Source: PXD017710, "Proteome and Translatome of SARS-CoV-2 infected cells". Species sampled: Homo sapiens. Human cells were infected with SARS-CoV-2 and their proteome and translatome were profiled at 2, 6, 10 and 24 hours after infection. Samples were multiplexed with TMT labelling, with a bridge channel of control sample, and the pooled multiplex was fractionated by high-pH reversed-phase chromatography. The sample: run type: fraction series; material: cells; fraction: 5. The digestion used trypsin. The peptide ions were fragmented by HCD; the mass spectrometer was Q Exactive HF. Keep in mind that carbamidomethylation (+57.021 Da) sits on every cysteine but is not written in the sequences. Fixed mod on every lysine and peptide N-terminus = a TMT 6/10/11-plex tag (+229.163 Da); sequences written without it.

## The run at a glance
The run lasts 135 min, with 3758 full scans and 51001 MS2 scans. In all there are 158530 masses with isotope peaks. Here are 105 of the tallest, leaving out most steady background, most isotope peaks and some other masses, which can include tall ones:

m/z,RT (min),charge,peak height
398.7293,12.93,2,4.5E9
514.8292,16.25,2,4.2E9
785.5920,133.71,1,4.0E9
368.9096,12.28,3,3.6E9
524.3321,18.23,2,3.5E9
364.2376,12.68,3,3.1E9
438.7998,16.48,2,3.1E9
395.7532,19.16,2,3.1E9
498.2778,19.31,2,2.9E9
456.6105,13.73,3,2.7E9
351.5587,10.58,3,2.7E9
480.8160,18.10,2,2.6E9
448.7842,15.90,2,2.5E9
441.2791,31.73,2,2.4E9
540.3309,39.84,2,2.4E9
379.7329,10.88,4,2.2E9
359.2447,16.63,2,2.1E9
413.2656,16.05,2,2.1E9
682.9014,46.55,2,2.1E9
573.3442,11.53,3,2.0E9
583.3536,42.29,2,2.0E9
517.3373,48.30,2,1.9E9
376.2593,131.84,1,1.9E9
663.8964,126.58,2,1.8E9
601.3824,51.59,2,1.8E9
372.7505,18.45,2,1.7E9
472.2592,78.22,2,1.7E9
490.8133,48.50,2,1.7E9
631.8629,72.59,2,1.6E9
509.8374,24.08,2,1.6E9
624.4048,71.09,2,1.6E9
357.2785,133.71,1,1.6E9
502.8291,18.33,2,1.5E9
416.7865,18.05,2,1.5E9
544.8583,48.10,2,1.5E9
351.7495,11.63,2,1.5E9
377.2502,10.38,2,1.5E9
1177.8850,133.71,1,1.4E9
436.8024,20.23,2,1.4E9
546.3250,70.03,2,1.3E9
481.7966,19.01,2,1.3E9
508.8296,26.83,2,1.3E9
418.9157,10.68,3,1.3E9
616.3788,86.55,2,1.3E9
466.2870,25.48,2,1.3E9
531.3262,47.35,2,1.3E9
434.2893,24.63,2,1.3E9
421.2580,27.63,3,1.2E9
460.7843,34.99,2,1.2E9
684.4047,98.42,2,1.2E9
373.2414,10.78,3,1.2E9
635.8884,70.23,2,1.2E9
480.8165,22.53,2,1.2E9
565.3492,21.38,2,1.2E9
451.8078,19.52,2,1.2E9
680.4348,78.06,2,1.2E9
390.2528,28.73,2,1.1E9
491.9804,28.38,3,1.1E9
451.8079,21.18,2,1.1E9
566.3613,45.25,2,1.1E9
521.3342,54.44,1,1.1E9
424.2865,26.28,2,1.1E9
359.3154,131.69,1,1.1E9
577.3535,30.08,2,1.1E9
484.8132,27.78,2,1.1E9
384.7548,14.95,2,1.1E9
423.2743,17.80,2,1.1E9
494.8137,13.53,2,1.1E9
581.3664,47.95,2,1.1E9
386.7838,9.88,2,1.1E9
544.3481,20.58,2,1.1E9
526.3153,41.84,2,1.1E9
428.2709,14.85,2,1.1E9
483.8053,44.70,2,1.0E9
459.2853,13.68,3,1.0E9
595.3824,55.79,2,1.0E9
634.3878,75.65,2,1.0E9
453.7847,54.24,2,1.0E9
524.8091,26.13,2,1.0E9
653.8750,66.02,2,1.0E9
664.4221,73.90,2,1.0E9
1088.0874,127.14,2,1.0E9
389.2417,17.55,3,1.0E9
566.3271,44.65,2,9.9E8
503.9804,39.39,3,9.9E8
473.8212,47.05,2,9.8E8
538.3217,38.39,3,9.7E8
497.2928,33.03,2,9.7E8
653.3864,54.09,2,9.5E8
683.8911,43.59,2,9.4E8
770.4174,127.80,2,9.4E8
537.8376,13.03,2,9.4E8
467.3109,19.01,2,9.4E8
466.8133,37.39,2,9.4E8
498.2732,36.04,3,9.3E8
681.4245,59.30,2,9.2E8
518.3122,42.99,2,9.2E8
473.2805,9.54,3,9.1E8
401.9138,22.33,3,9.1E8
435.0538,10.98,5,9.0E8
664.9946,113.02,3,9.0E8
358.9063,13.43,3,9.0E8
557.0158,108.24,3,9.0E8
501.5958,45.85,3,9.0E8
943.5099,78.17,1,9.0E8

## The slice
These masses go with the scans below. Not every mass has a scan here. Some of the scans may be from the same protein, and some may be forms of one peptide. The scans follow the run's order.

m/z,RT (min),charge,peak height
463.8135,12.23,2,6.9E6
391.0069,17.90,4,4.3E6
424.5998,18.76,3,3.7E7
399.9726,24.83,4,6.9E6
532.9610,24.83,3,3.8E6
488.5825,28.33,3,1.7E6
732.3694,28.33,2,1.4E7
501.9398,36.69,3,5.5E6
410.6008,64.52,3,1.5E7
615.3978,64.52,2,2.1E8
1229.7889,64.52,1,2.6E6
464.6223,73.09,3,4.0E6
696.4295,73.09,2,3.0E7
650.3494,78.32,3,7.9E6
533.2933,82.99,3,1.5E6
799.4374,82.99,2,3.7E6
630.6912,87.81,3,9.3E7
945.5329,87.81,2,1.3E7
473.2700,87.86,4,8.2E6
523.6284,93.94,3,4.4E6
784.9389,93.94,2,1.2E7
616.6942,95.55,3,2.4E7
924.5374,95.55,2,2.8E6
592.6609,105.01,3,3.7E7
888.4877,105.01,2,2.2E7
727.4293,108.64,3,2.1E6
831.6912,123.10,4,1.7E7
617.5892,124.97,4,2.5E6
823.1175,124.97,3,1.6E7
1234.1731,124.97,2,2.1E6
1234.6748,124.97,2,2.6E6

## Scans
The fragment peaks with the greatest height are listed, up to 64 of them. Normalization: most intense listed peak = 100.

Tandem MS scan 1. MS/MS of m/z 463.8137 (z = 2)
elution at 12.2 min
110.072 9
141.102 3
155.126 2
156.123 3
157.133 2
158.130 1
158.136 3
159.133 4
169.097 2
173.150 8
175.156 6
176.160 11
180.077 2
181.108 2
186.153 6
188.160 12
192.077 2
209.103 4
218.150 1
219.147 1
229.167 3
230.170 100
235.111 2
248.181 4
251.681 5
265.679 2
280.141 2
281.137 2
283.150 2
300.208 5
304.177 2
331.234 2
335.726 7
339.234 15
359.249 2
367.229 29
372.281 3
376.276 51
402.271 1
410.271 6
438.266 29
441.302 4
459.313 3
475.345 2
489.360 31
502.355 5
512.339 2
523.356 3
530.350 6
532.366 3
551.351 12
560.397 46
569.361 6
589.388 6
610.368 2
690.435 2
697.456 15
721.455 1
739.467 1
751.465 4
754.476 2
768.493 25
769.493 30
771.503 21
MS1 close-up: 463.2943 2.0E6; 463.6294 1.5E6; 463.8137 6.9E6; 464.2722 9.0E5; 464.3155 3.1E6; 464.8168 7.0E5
Ions assigned: no ion series assigned
Hits: unidentified

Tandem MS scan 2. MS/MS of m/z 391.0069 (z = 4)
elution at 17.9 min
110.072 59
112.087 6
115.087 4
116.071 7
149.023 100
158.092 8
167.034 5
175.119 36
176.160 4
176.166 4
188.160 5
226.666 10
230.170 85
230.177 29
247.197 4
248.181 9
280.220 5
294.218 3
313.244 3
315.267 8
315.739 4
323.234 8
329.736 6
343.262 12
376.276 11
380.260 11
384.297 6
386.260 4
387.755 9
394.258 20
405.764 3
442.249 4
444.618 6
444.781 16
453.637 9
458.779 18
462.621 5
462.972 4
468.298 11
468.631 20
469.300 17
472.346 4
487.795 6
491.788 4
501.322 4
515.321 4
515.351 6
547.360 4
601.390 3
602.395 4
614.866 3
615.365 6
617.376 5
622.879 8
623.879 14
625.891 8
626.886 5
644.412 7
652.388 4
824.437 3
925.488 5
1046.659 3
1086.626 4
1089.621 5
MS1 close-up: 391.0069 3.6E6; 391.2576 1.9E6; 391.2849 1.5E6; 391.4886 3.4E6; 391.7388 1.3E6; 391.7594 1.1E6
Ions assigned: tag ion 230.170, y1 175.119, b3^2+ 394.258, b4^2+ 458.779, y4^2+ 387.755, y3^2+ 323.234, y1-NH3 158.092, y2-NH3 515.351, immonium R-NH3 112.087, b2^2+ 329.736, y6^2+ 487.795, b6^3+ 462.972, b5^2+ 515.321, b1^2+ 294.218
Hits:
  KAEELKR (0.99)
From: SPATS2-like protein (SPATS2L, Q9NUQ6)

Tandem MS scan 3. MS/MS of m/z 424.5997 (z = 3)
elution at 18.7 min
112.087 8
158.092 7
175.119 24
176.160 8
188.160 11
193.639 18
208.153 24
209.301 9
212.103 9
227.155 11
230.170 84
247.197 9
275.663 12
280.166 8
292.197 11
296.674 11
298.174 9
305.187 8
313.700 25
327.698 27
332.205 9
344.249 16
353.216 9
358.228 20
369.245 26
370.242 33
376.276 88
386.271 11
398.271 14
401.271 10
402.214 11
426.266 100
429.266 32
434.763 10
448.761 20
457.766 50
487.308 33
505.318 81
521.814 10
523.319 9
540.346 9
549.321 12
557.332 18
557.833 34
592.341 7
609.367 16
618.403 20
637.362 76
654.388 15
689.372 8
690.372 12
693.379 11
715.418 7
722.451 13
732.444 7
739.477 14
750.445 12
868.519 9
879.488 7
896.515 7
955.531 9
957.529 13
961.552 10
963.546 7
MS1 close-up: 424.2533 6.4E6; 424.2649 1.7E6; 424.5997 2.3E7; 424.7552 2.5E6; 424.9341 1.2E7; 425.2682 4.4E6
Ions assigned: b2-NH3 426.266, y1 376.276, tag ion 230.170, y2 505.318, b4-NH3 637.362, y2-H2O 487.308, b4^2+ 327.698, y3 618.403, b6^2+ 448.761, b1^2+ 193.639, b4 654.388, b5-NH3 750.445, b1 386.271, b3-NH3 523.319, PN internal 212.103, a6 868.519, b3 540.346, immonium R-NH3 112.087, y4 732.444, b6 896.515, y4-NH3 715.418, b6-NH3 879.488
Hits:
  RGPNIEK (0.99)
From: SPATS2-like protein (SPATS2L, Q9NUQ6)

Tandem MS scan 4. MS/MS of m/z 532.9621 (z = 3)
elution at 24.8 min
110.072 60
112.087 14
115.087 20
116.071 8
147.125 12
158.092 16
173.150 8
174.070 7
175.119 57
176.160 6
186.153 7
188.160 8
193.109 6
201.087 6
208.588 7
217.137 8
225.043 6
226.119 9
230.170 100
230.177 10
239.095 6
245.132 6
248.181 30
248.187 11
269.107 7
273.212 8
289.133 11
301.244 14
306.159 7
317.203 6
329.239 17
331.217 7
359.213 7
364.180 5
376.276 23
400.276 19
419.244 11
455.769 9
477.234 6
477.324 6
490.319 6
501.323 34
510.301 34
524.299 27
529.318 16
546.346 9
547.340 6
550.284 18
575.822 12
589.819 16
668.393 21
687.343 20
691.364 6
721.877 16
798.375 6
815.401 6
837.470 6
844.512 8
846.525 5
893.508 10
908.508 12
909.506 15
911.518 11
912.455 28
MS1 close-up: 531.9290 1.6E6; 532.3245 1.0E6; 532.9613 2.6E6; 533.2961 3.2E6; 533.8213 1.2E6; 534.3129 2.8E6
Ions assigned: tag ion 230.170, immonium H 110.072, y1 175.119, a3 501.323, y7 912.455, b7^2+ 524.299, b4-NH3 668.393, y5 687.343, b2 400.276, y4 550.284, b1 329.239, b3 529.318, b8^2+ 589.819, y1-NH3 158.092, a1 301.244, immonium R-NH3 112.087, y3 419.244, y2-NH3 289.133, b6-NH3 893.508, b6^2+ 455.769, PQ internal 226.119, ML-CO internal 217.137, y2 306.159, HM internal 269.107, y6 815.401, AE internal 201.087, y6-NH3 798.375, ML internal 245.132
Hits:
  VAERPQHMLMR (0.99)
From: Ribonucleoside-diphosphate reductase large subunit (RRM1, P23921)

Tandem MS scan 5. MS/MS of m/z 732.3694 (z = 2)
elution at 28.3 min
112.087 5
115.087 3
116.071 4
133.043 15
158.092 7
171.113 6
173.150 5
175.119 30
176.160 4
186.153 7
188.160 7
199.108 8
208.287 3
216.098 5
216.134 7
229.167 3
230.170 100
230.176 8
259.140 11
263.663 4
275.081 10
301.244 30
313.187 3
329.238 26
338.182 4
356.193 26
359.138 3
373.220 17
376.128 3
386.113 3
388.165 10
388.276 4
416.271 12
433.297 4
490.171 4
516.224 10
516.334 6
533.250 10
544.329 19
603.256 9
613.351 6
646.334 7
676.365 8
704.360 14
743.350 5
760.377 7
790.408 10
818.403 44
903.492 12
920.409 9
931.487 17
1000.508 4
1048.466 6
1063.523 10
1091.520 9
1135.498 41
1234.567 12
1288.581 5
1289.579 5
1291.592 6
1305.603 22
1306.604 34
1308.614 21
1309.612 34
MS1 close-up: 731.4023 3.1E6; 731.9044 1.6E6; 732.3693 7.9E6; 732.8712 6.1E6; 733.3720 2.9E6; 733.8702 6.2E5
Ions assigned: tag ion 230.170, b5 818.403, y9 1135.498, y1 175.119, a1 301.244, y3-NH3 356.193, b1 329.238, b3 544.329, b6 931.487, y3 373.220, immonium C(cam) 133.043, b4 704.360, b2 416.271, a6 903.492, y2-NH3 259.140, a7 1063.523, y4-NH3 516.224, a5 790.408, y4 533.250, CN internal 275.081, CNL internal 388.165, b7 1091.520, y7 920.409, PT internal 199.108, a4 676.365, y1-NH3 158.092, y5 646.334, y6 760.377, y8 1048.466, PT-CO internal 171.113, a3 516.334, SQ internal 216.098, y6-NH3 743.350, immonium R-NH3 112.087, SQCN internal 490.171, a2 388.276, SQC internal 376.128, CPT internal 359.138
Hits:
  VSQCNLCPTR (0.99)
From: SPATS2-like protein (SPATS2L, Q9NUQ6)

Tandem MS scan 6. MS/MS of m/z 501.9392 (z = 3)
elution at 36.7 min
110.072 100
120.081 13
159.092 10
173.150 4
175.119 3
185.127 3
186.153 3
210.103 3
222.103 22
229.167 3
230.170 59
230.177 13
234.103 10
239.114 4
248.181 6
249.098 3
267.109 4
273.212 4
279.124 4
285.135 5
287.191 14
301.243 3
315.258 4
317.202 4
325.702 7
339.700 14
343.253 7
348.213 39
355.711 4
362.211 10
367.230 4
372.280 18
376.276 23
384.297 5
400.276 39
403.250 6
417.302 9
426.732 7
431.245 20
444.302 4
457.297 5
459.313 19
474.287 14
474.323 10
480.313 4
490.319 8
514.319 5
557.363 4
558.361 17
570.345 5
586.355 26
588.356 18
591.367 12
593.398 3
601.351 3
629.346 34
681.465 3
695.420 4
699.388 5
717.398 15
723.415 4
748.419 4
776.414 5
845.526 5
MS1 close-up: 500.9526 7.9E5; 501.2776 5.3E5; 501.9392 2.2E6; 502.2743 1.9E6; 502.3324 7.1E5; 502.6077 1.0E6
Ions assigned: immonium H 110.072, tag ion 230.170, b2 400.276, b3 586.355, y1 376.276, y2-CH4SO 459.313, a2 372.280, y3-CH4SO 588.356, a3 558.361, y4-CH4SO 717.398, b1 287.191, immonium W 159.092, b4^2+ 362.211, b5^2+ 426.732, b4 723.415, a4 695.420
Hits:
  GLWHEEM(ox)K (0.99)
From: Ribonucleoside-diphosphate reductase large subunit (RRM1, P23921)
Likely also present: LGNDFHTNK, 3+, precursor 501.95. Ions: y2 490.319, b3 514.319, y3 591.367, b4 629.346, b5 776.414

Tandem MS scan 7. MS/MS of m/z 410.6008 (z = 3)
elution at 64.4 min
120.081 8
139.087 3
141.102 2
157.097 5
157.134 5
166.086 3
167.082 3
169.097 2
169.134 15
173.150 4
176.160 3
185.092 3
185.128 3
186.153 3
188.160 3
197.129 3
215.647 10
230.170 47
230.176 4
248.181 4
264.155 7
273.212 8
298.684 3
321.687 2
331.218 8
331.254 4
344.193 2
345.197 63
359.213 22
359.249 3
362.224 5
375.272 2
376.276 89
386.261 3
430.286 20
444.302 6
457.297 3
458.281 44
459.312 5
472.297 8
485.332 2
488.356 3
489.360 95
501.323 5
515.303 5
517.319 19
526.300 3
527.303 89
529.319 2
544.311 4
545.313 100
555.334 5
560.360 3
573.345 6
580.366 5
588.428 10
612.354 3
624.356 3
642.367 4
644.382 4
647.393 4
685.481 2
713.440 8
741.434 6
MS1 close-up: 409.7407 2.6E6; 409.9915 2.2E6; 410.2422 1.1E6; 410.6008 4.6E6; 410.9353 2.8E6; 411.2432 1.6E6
Ions assigned: b3 545.313, y2 489.360, b3-H2O 527.303, y1 376.276, b1 345.197, tag ion 230.170, b2 458.281, a2 430.286, a3 517.319, PV-CO internal 169.134, y3 588.428, a5 713.440, b5 741.434, SP-CO internal 157.097, b4 642.367, b4-H2O 624.356, SP internal 185.092, PV internal 197.129, SP-H2O internal 167.082, y1-NH3 359.249, y4 685.481
Hits:
  DISPVLK (0.85)
  DLSPVLK (0.15)
These differ only by I and L, which have the same mass.
From: Adenine phosphoribosyltransferase (APRT, P07741) (or a close relative)

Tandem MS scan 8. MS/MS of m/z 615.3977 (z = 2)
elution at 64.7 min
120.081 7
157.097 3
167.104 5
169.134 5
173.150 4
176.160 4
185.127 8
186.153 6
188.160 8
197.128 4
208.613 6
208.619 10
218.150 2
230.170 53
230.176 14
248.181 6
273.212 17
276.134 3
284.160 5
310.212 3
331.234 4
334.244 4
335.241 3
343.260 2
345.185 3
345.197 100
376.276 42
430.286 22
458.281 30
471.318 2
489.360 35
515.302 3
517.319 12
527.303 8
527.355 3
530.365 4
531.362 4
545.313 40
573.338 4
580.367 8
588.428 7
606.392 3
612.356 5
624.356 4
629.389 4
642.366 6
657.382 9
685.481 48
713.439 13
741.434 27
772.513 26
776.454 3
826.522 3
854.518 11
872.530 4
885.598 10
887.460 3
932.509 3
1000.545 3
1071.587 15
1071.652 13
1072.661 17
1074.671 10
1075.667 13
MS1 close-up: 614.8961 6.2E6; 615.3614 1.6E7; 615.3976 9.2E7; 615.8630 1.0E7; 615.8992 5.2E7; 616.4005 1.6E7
Same neutral mass as scan 7, at another charge and at about the same time. Shared peaks include that scan's b2, b3, b4, b5, y1, y2, y3 and y4.
Ions assigned: b1 345.197, tag ion 230.170, y4 685.481, y1 376.276, b3 545.313, y2 489.360, b2 458.281, b5 741.434, y5 772.513, a2 430.286, a5 713.439, a3 517.319, b6 854.518, y6 885.598, b3-H2O 527.303, y3 588.428, b4 642.366, SPV internal 284.160, PV-CO internal 169.134, PV internal 197.128, b4-H2O 624.356, prec-H2O^2+ 606.392, PVL internal 310.212, a6 826.522
Hits:
  DISPVLK (0.85)
  DLSPVLK (0.15)
These differ only by I and L, which have the same mass.
From: Adenine phosphoribosyltransferase (APRT, P07741) (or a close relative)

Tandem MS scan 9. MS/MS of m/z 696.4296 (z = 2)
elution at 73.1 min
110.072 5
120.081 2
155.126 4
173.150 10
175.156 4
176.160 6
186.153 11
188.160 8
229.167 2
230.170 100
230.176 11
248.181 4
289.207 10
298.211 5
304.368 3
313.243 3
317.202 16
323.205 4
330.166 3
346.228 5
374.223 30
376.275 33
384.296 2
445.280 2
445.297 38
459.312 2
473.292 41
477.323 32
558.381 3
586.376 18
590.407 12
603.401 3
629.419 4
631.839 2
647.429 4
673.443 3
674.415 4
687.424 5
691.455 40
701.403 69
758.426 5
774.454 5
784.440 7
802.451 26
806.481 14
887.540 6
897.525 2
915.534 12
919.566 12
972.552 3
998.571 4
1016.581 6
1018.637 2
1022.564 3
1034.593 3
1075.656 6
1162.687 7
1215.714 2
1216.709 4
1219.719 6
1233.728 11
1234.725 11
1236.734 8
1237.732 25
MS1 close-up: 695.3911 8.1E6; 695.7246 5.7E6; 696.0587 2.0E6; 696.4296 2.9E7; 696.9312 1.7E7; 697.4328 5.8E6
Ions assigned: tag ion 230.170, b5 701.403, b3 473.292, y4 691.455, a3 445.297, y1 376.275, y2 477.323, b2 374.223, b6 802.451, b4 586.376, b1 317.202, y5 806.481, y3 590.407, y6 919.566, b7 915.534, a1 289.207, b6-H2O 784.440, a7 887.540, b8 1016.581, y8 1075.656, y4^2+ 346.228, prec-H2O^2+ 687.424, a6 774.454, b8-H2O 998.571, a4 558.381, y4-H2O 673.443, LDT internal 330.166, y7 1018.637, b7-H2O 897.525, y2-H2O 459.312
Hits:
  SGVLDTLTK (0.99)
From: c-Myc-binding protein (MYCBP, Q99417)

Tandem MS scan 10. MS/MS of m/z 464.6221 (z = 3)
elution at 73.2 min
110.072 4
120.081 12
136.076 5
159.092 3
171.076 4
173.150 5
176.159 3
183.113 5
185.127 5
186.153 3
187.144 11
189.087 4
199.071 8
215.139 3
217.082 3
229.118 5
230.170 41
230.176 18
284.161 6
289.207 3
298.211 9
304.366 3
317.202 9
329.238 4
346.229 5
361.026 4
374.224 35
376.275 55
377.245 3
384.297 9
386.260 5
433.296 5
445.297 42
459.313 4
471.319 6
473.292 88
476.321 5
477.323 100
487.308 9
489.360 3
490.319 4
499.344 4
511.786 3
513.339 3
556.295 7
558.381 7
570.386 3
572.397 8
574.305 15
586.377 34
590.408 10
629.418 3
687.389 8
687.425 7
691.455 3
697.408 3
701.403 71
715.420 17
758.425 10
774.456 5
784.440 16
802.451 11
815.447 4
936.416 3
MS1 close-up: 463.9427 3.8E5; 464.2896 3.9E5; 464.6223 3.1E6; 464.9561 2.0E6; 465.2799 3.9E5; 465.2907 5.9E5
The same neutral mass as scan 9, at another charge and at about the same time. The peaks in common include that scan's b4, b5, b6, y1, y2, y3, y4 and y4^2+.
Ions assigned: y2 477.323, b3 473.292, b5 701.403, y1 376.275, a3 445.297, tag ion 230.170, b2 374.224, b4 586.377, b6-H2O 784.440, TL-CO internal 187.144, b6 802.451, y3 590.408, b1 317.202, y3-H2O 572.397, DT-H2O internal 199.071, a4 558.381, LD internal 229.118, y4^2+ 346.229, a6 774.456, y2-H2O 459.313, DT-CO internal 189.087, TL internal 215.139, a1 289.207, DT internal 217.082, y4 691.455
Hits:
  SGVLDTLTK (0.99)
From: c-Myc-binding protein (MYCBP, Q99417)

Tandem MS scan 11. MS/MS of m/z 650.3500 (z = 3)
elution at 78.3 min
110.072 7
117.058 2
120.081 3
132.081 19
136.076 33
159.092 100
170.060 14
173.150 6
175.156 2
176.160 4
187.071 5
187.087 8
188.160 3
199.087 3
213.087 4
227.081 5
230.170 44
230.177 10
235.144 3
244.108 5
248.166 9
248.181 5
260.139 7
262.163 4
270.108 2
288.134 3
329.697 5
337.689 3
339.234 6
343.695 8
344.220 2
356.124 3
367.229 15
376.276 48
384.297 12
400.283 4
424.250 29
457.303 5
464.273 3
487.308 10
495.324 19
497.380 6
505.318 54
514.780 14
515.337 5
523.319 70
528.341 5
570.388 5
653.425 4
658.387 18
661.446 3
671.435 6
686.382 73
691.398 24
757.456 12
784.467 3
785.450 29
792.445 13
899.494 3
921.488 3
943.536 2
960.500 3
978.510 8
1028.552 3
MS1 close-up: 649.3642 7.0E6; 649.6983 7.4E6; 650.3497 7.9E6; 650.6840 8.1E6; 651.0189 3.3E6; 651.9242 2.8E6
Ions assigned: immonium W 159.092, b4 686.382, b3 523.319, y2 505.318, y1 376.276, tag ion 230.170, immonium Y 136.076, b2 424.250, b5 785.450, y3 691.398, a3 495.324, a4 658.387, b1 367.229, b7^2+ 514.780, y4 792.445, a5 757.456, y2-H2O 487.308, y6 978.510, b4^2+ 343.695, TW-CO internal 260.139, immonium H 110.072, a1 339.234, GE internal 187.071, WG internal 244.108, b3^2+ 262.163, y6-H2O 960.500, TW internal 288.134, y3-NH3^2+ 337.689, y5 921.488, b7 1028.552
Hits:
  HGVYVWGETWEK (0.99)
From: Methylthioribulose-1-phosphate dehydratase (APIP, Q96GX9)

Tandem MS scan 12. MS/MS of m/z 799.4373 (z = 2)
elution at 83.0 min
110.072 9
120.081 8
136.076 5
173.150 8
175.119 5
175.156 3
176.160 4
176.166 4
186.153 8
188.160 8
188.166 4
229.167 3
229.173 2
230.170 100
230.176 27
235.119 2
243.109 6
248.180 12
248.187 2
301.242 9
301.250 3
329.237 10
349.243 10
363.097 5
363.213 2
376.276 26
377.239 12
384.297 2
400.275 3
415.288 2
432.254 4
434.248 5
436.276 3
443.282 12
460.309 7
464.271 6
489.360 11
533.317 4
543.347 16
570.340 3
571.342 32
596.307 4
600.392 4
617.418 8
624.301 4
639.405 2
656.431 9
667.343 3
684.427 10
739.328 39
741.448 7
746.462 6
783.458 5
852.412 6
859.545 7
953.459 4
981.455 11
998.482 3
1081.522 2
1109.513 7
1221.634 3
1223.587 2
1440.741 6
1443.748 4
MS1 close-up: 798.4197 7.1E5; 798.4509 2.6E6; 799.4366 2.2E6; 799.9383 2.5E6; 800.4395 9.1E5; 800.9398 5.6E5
Ions assigned: tag ion 230.170, b4 739.328, y1 376.276, b1 377.239, b6 981.455, y2 489.360, a1 349.243, immonium F 120.081, y3 617.418, y5 859.545, b7 1109.513, b5 852.412, b2 464.271, y4 746.462, SCD internal 363.097, b3 624.301, a6 953.459, a3 596.307, y3-NH3 600.392, y8 1221.634, a2 436.276, a7 1081.522
Hits:
  FSCDIEQLK (0.99)
From: SPATS2-like protein (SPATS2L, Q9NUQ6)

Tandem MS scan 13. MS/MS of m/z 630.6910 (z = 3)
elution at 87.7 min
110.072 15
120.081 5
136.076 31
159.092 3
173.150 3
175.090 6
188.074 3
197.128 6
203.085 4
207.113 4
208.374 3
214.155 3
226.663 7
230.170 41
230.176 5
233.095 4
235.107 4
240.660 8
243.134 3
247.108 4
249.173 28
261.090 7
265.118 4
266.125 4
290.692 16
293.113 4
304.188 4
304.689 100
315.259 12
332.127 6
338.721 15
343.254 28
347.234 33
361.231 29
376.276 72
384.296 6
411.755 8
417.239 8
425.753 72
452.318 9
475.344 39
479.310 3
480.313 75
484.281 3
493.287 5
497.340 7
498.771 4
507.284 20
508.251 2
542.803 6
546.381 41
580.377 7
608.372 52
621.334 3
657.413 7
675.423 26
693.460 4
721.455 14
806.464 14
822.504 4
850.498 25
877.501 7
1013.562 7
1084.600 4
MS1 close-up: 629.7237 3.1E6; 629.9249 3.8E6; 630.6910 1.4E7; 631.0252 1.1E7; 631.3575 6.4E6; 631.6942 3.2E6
Ions assigned: b3^2+ 304.689, b2 480.313, y1 376.276, b5^2+ 425.753, b3 608.372, tag ion 230.170, y3 546.381, y2 475.344, immonium Y 136.076, b4^2+ 361.231, b1 343.254, y4 675.423, b5 850.498, b6^2+ 507.284, immonium H 110.072, y5 806.464, b4 721.455, a1 315.259, a2 452.318, b2^2+ 240.660, b5-NH3^2+ 417.239, a3 580.377, y4-H2O 657.413, ME internal 261.090, y6 877.501, b6 1013.562, AME internal 332.127, AM-CO internal 175.090, b7^2+ 542.803, ME-CO internal 233.095, HQ internal 266.125, b7 1084.600, a5 822.504, a4 693.460, EY-CO internal 265.118, YA internal 235.107, EY internal 293.113, b6-NH3^2+ 498.771, AM internal 203.085, YA-CO internal 207.113, IE internal 243.134, HQIE internal 508.251
Hits:
  IHQIEYAMEAVK (0.99)
From: Proteasome subunit alpha type-1 (PSMA1, P25786)

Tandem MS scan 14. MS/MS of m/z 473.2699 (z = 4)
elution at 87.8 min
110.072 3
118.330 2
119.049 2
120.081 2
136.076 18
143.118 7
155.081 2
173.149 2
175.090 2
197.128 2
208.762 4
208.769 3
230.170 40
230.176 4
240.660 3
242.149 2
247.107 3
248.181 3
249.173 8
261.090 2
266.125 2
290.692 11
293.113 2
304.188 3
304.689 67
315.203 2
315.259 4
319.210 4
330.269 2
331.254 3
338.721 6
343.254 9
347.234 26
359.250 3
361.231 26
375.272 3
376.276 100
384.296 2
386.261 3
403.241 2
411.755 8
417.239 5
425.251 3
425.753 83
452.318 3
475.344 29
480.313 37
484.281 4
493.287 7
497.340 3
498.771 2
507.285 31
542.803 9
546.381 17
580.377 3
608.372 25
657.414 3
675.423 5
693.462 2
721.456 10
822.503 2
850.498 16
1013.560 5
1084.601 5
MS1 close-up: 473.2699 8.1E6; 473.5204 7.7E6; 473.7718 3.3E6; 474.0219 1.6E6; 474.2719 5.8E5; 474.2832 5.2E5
The same neutral mass as scan 13, in a different charge state and at about the same time. Shared peaks include that scan's b6, b6^2+, b7, b7^2+, y1, y2, y3 and y4.
Ions assigned: y1 376.276, b5^2+ 425.753, b3^2+ 304.689, tag ion 230.170, b2 480.313, b6^2+ 507.285, y2 475.344, b4^2+ 361.231, b3 608.372, immonium Y 136.076, y3 546.381, b5 850.498, b4 721.456, b7^2+ 542.803, b1 343.254, b5-NH3^2+ 417.239, b7 1084.601, y4 675.423, b6 1013.560, a1 315.259, immonium H 110.072, b2^2+ 240.660, a3 580.377, y4-H2O 657.414, y1-NH3 359.250, a2 452.318, ME internal 261.090, EY internal 293.113, a5 822.503, b6-NH3^2+ 498.771, QI internal 242.149, a4 693.462, HQ internal 266.125
Hits:
  IHQIEYAMEAVK (0.99)
From: Proteasome subunit alpha type-1 (PSMA1, P25786)

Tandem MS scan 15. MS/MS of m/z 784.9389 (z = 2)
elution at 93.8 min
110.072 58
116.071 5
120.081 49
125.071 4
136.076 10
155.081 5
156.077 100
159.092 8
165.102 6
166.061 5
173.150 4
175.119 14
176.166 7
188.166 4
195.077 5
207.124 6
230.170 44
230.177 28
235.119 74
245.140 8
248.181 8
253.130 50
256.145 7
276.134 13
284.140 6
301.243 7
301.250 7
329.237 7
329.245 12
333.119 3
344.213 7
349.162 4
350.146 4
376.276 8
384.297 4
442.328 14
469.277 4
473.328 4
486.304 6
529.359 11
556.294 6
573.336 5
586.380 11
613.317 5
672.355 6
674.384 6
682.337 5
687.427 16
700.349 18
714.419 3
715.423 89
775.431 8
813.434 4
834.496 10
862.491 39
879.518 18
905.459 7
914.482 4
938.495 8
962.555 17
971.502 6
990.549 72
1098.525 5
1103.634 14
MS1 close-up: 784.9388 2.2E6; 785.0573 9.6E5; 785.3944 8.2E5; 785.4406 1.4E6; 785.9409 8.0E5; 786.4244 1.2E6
Ions assigned: y1 156.077, b5 715.423, y2-H2O 235.119, b7 990.549, immonium H 110.072, y2 253.130, immonium F 120.081, tag ion 230.170, b6 862.491, a7 962.555, a5 687.427, b2 442.328, b8 1103.634, FQ internal 276.134, b3 529.359, b4 586.380, a6 834.496, b1 329.237, a1 301.243, y3-NH3 350.146, y3-H2O 349.162
Hits:
  VLSGEFQIVNPH (0.99)
From: Ribonucleoside-diphosphate reductase large subunit (RRM1, P23921)

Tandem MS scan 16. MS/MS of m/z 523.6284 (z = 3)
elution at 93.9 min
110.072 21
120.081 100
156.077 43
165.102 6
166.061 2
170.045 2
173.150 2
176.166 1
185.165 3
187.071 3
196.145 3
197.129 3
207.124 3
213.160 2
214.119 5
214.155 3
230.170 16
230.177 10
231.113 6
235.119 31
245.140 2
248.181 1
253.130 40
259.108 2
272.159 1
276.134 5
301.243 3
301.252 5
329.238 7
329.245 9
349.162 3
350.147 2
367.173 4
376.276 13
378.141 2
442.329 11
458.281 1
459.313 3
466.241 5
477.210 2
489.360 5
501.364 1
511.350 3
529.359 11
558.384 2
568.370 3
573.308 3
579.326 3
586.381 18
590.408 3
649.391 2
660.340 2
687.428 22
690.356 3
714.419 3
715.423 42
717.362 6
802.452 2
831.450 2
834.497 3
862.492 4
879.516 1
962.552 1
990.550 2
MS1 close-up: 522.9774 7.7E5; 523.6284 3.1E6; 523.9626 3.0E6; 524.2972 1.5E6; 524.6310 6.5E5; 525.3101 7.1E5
The same neutral mass as scan 15, at another charge and at about the same time. Shared peaks include that scan's b2, b3, b4, b5, b6, b7, y1 and y2.
Ions assigned: immonium F 120.081, y1 156.077, b5 715.423, y2 253.130, y2-H2O 235.119, a5 687.428, immonium H 110.072, b4 586.381, tag ion 230.170, b3 529.359, b2 442.329, b1 329.238, y4 466.241, FQ internal 276.134, VN internal 214.119, b6 862.492, y3 367.173, b3-H2O 511.350, GE internal 187.071, a6 834.497, b4-H2O 568.370, y3-H2O 349.162, y5 579.326, y6-NH3 690.356, a1 301.243, IV-CO internal 185.165, b7 990.550, y3-NH3 350.147, a4 558.384, IV internal 213.160, a7 962.552, a3 501.364
Hits:
  VLSGEFQIVNPH (0.99)
From: Ribonucleoside-diphosphate reductase large subunit (RRM1, P23921)

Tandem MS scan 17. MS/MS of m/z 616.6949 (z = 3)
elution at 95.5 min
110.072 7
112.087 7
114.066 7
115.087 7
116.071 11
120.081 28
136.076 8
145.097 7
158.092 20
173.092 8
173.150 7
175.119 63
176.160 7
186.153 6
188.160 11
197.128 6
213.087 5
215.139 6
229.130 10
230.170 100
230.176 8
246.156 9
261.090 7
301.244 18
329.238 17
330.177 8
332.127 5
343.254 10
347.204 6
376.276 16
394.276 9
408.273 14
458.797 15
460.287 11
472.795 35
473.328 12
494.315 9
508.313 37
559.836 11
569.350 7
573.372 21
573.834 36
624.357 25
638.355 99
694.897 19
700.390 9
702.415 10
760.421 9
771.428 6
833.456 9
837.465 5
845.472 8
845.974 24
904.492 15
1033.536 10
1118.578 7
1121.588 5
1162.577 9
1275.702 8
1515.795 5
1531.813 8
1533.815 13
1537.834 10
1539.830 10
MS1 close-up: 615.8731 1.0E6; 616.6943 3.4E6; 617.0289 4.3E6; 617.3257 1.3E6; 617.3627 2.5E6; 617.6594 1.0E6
Ions assigned: tag ion 230.170, b7^2+ 638.355, y1 175.119, b5^2+ 508.313, b6^2+ 573.834, b4^2+ 472.795, y5 573.372, y1-NH3 158.092, b8^2+ 694.897, a1 301.244, b1 329.238, y8 904.492, b3^2+ 408.273, y4 460.287, y2-NH3 229.130, y9 1033.536, y6 702.415, y2 246.156, y7 833.456, y11^2+ 760.421, y10 1162.577, TA internal 173.092, y3-NH3 330.177, b7 1275.702, ME internal 261.090, immonium R-NH3 112.087, TA-CO internal 145.097, y3 347.204, LT internal 215.139, LT-H2O internal 197.128, EAM internal 332.127
Hits:
  VKEEAMEILTAR (0.99)
From: SPATS2-like protein (SPATS2L, Q9NUQ6)

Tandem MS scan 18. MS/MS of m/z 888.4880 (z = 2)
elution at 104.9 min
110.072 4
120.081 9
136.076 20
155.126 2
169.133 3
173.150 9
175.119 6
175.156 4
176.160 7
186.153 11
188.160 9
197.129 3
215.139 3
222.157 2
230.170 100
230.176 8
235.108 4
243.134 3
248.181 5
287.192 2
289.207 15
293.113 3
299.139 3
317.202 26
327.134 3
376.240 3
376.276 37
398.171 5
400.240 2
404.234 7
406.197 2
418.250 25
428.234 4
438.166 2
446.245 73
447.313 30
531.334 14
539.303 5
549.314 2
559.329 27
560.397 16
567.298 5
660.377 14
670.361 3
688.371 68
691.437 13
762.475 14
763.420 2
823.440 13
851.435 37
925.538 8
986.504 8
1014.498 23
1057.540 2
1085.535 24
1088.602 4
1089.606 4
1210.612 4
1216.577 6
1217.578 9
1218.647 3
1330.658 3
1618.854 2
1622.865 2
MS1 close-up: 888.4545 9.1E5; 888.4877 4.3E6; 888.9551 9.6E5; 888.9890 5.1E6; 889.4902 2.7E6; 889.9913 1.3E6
Ions assigned: tag ion 230.170, b2 446.245, b4 688.371, b5 851.435, y1 376.276, y2 447.313, b3 559.329, b1 317.202, a2 418.250, b7 1085.535, b6 1014.498, immonium Y 136.076, y3 560.397, a1 289.207, a3 531.334, a4 660.377, y5 762.475, y4 691.437, a5 823.440, b8 13C 1217.578, a6 986.504, y6 925.538, b8 1216.577, YYA internal 398.171, b2-H2O 428.234, y7 13C 1089.606, YA internal 235.108, y7 1088.602, EI internal 243.134, YY internal 327.134, EI-CO internal 215.139, EY internal 293.113, YY-CO internal 299.139, b4-H2O 670.361, a7 1057.540, IEY internal 406.197
Hits:
  SEIEYYAMLAK (0.99)
From: Large ribosomal subunit protein eL30 (RPL30, P62888)

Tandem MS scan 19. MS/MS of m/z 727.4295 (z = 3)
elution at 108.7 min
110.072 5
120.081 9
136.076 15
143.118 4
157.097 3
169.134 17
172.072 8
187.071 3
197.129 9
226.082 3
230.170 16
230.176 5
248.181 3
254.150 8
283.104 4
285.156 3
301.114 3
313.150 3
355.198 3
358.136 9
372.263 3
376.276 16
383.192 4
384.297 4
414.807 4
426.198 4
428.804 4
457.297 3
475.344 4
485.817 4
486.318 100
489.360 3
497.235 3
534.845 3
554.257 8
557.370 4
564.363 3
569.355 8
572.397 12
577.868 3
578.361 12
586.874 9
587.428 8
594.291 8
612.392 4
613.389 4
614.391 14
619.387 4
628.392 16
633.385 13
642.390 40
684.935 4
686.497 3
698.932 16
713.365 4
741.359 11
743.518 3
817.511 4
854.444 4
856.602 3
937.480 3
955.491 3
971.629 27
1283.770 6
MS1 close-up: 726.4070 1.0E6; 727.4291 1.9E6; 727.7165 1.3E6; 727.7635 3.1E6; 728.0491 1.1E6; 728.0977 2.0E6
Ions assigned: b5^2+ 486.318, b8^2+ 642.390, b5 971.629, PV-CO internal 169.134, tag ion 230.170, b9^2+ 698.932, b8-H2O^2+ 633.385, b7^2+ 578.361, PV internal 197.129, GENG internal 358.136, NG internal 172.072, b7-H2O^2+ 569.355, PVGENG internal 554.257, b1 587.428, PVG internal 254.150, b8 1283.770, GLDP internal 383.192, b4^2+ 428.804, GEN-H2O internal 283.104, GE internal 187.071, b3^2+ 372.263, PSQ internal 313.150, b6^2+ 534.845, GEN internal 301.114, NGI internal 285.156, VG internal 157.097, b2 686.497, b3 743.518, b4 856.602, PVGEN internal 497.235
Hits:
  KVGLDPSQLPVGENGIV (0.99)
From: Methylthioribulose-1-phosphate dehydratase (APIP, Q96GX9)

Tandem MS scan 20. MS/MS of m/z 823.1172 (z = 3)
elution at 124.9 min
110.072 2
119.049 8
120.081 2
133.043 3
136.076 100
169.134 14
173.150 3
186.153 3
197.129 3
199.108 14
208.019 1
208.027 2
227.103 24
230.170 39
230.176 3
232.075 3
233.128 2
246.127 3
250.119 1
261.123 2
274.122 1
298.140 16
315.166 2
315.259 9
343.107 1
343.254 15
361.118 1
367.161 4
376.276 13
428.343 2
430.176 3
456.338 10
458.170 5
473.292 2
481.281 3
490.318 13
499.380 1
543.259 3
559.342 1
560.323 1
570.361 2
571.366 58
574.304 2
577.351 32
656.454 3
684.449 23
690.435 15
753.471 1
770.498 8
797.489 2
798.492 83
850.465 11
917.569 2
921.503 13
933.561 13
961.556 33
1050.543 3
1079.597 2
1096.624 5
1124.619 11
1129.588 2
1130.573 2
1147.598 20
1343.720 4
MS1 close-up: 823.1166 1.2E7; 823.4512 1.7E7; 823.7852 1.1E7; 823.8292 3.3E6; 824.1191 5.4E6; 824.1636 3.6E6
Ions assigned: immonium Y 136.076, b5 798.492, b3 571.366, tag ion 230.170, b6 961.556, y3 577.351, PE internal 227.103, b4 684.449, y8 1147.598, PEA internal 298.140, b1 343.254, y4 690.435, PE-CO internal 199.108, PV-CO internal 169.134, y1 376.276, a6 933.561, y6 921.503, y2 490.318, y5 850.465, b7 1124.619, b2 456.338, a1 315.259, a5 770.498, PEAC internal 458.170, a7 1096.624, y10 1343.720, AC internal 232.075, PV internal 197.129, y7 1050.543, CL-CO internal 246.127, immonium C(cam) 133.043, a4 656.454, YP internal 261.123, y8-NH3 1130.573, y2-NH3 473.292, y8^2+ 574.304, LSN internal 315.166, YP-CO internal 233.128, a2 428.343, y8-H2O 1129.588, EAC-H2O internal 343.107, CL internal 274.122, EAC internal 361.118, y3-H2O 559.342, y3-NH3 560.323
Hits:
  IIDINYYPVPEACLSNK (0.99)
From: Ribonucleoside-diphosphate reductase large subunit (RRM1, P23921)

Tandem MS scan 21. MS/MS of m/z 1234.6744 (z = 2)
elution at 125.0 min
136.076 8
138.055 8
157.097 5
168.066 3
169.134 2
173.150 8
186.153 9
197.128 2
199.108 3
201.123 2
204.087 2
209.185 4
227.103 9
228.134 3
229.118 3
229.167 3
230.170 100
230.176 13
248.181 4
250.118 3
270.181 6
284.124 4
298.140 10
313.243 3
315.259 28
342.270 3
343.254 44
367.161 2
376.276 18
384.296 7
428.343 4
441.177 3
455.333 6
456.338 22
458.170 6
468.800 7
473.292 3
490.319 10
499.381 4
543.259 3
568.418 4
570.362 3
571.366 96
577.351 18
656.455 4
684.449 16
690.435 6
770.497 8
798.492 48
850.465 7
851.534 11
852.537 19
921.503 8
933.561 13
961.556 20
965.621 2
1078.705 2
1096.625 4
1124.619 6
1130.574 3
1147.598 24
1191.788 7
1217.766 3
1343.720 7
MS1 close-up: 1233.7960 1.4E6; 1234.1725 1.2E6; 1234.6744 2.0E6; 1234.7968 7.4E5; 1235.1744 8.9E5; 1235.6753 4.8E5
Ions assigned: tag ion 230.170, b3 571.366, b5 798.492, b1 343.254, a1 315.259, y8 1147.598, b2 456.338, b6 961.556, y1 376.276, y3 577.351, b4 684.449, a6 933.561, y2 490.319, PEA internal 298.140, PE internal 227.103, immonium Y 136.076, a5 770.497, y6 921.503, y5 850.465, y10 1343.720, b7 1124.619, y4 690.435, PEAC internal 458.170, a7 1096.625, a2 428.343, a4 656.455, PE-CO internal 199.108, IN internal 228.134, y8-NH3 1130.574, NYY internal 441.177, y2-NH3 473.292, ID internal 229.118, PV-CO internal 169.134, LS internal 201.123, PV internal 197.128
Hits:
  IIDINYYPVPEACLSNK isolated at M+1 (0.99)
From: Ribonucleoside-diphosphate reductase large subunit (RRM1, P23921)

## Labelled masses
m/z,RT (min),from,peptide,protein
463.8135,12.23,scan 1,unknown,-
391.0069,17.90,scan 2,KAEELKR,SPATS2L
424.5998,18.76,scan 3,RGPNIEK,SPATS2L
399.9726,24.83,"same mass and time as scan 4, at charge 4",VAERPQHMLMR,RRM1
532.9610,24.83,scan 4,VAERPQHMLMR,RRM1
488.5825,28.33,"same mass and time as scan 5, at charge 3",VSQCNLCPTR,SPATS2L
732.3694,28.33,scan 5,VSQCNLCPTR,SPATS2L
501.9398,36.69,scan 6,GLWHEEM(ox)K,RRM1
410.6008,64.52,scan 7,DISPVLK,APRT (or a close relative)
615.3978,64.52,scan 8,DISPVLK,APRT (or a close relative)
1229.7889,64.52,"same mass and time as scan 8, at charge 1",DISPVLK,APRT (or a close relative)
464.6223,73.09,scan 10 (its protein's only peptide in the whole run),SGVLDTLTK,MYCBP (rests on one peptide)
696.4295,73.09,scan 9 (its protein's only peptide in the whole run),SGVLDTLTK,MYCBP (rests on one peptide)
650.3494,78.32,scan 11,HGVYVWGETWEK,APIP
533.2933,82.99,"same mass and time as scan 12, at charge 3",FSCDIEQLK,SPATS2L
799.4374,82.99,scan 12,FSCDIEQLK,SPATS2L
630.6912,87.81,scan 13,IHQIEYAMEAVK,PSMA1
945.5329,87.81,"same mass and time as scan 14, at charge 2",IHQIEYAMEAVK,PSMA1
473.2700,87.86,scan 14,IHQIEYAMEAVK,PSMA1
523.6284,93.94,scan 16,VLSGEFQIVNPH,RRM1
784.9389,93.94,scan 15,VLSGEFQIVNPH,RRM1
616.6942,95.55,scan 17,VKEEAMEILTAR,SPATS2L
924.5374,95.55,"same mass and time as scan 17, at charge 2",VKEEAMEILTAR,SPATS2L
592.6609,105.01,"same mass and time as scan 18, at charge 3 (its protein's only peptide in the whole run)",SEIEYYAMLAK,RPL30 (rests on one peptide)
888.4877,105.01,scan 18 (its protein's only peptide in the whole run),SEIEYYAMLAK,RPL30 (rests on one peptide)
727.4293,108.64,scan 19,KVGLDPSQLPVGENGIV,APIP
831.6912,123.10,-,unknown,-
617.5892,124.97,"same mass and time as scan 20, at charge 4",IIDINYYPVPEACLSNK,RRM1
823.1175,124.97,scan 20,IIDINYYPVPEACLSNK,RRM1
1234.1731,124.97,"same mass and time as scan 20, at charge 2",IIDINYYPVPEACLSNK,RRM1
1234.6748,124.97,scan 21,IIDINYYPVPEACLSNK isolated at M+1,RRM1

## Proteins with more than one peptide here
- Scans 2, 3, 5, 12 and 17: 5 peptides of SPATS2-like protein (SPATS2L, Q9NUQ6). These scans cover residues 217-223, 278-289, 292-298, 337-345 and 530-539 of its 558 residues.
- Scans 4, 6, 15, 16, 20 and 21: 4 peptides of Ribonucleoside-diphosphate reductase large subunit (RRM1, P23921). These scans cover residues 163-173, 480-496, 629-640 and 649-656 of its 792 residues.
- Scans 11 and 19: 2 peptides of Methylthioribulose-1-phosphate dehydratase (APIP, Q96GX9). These scans cover residues 195-206 and 226-242 of its 242 residues.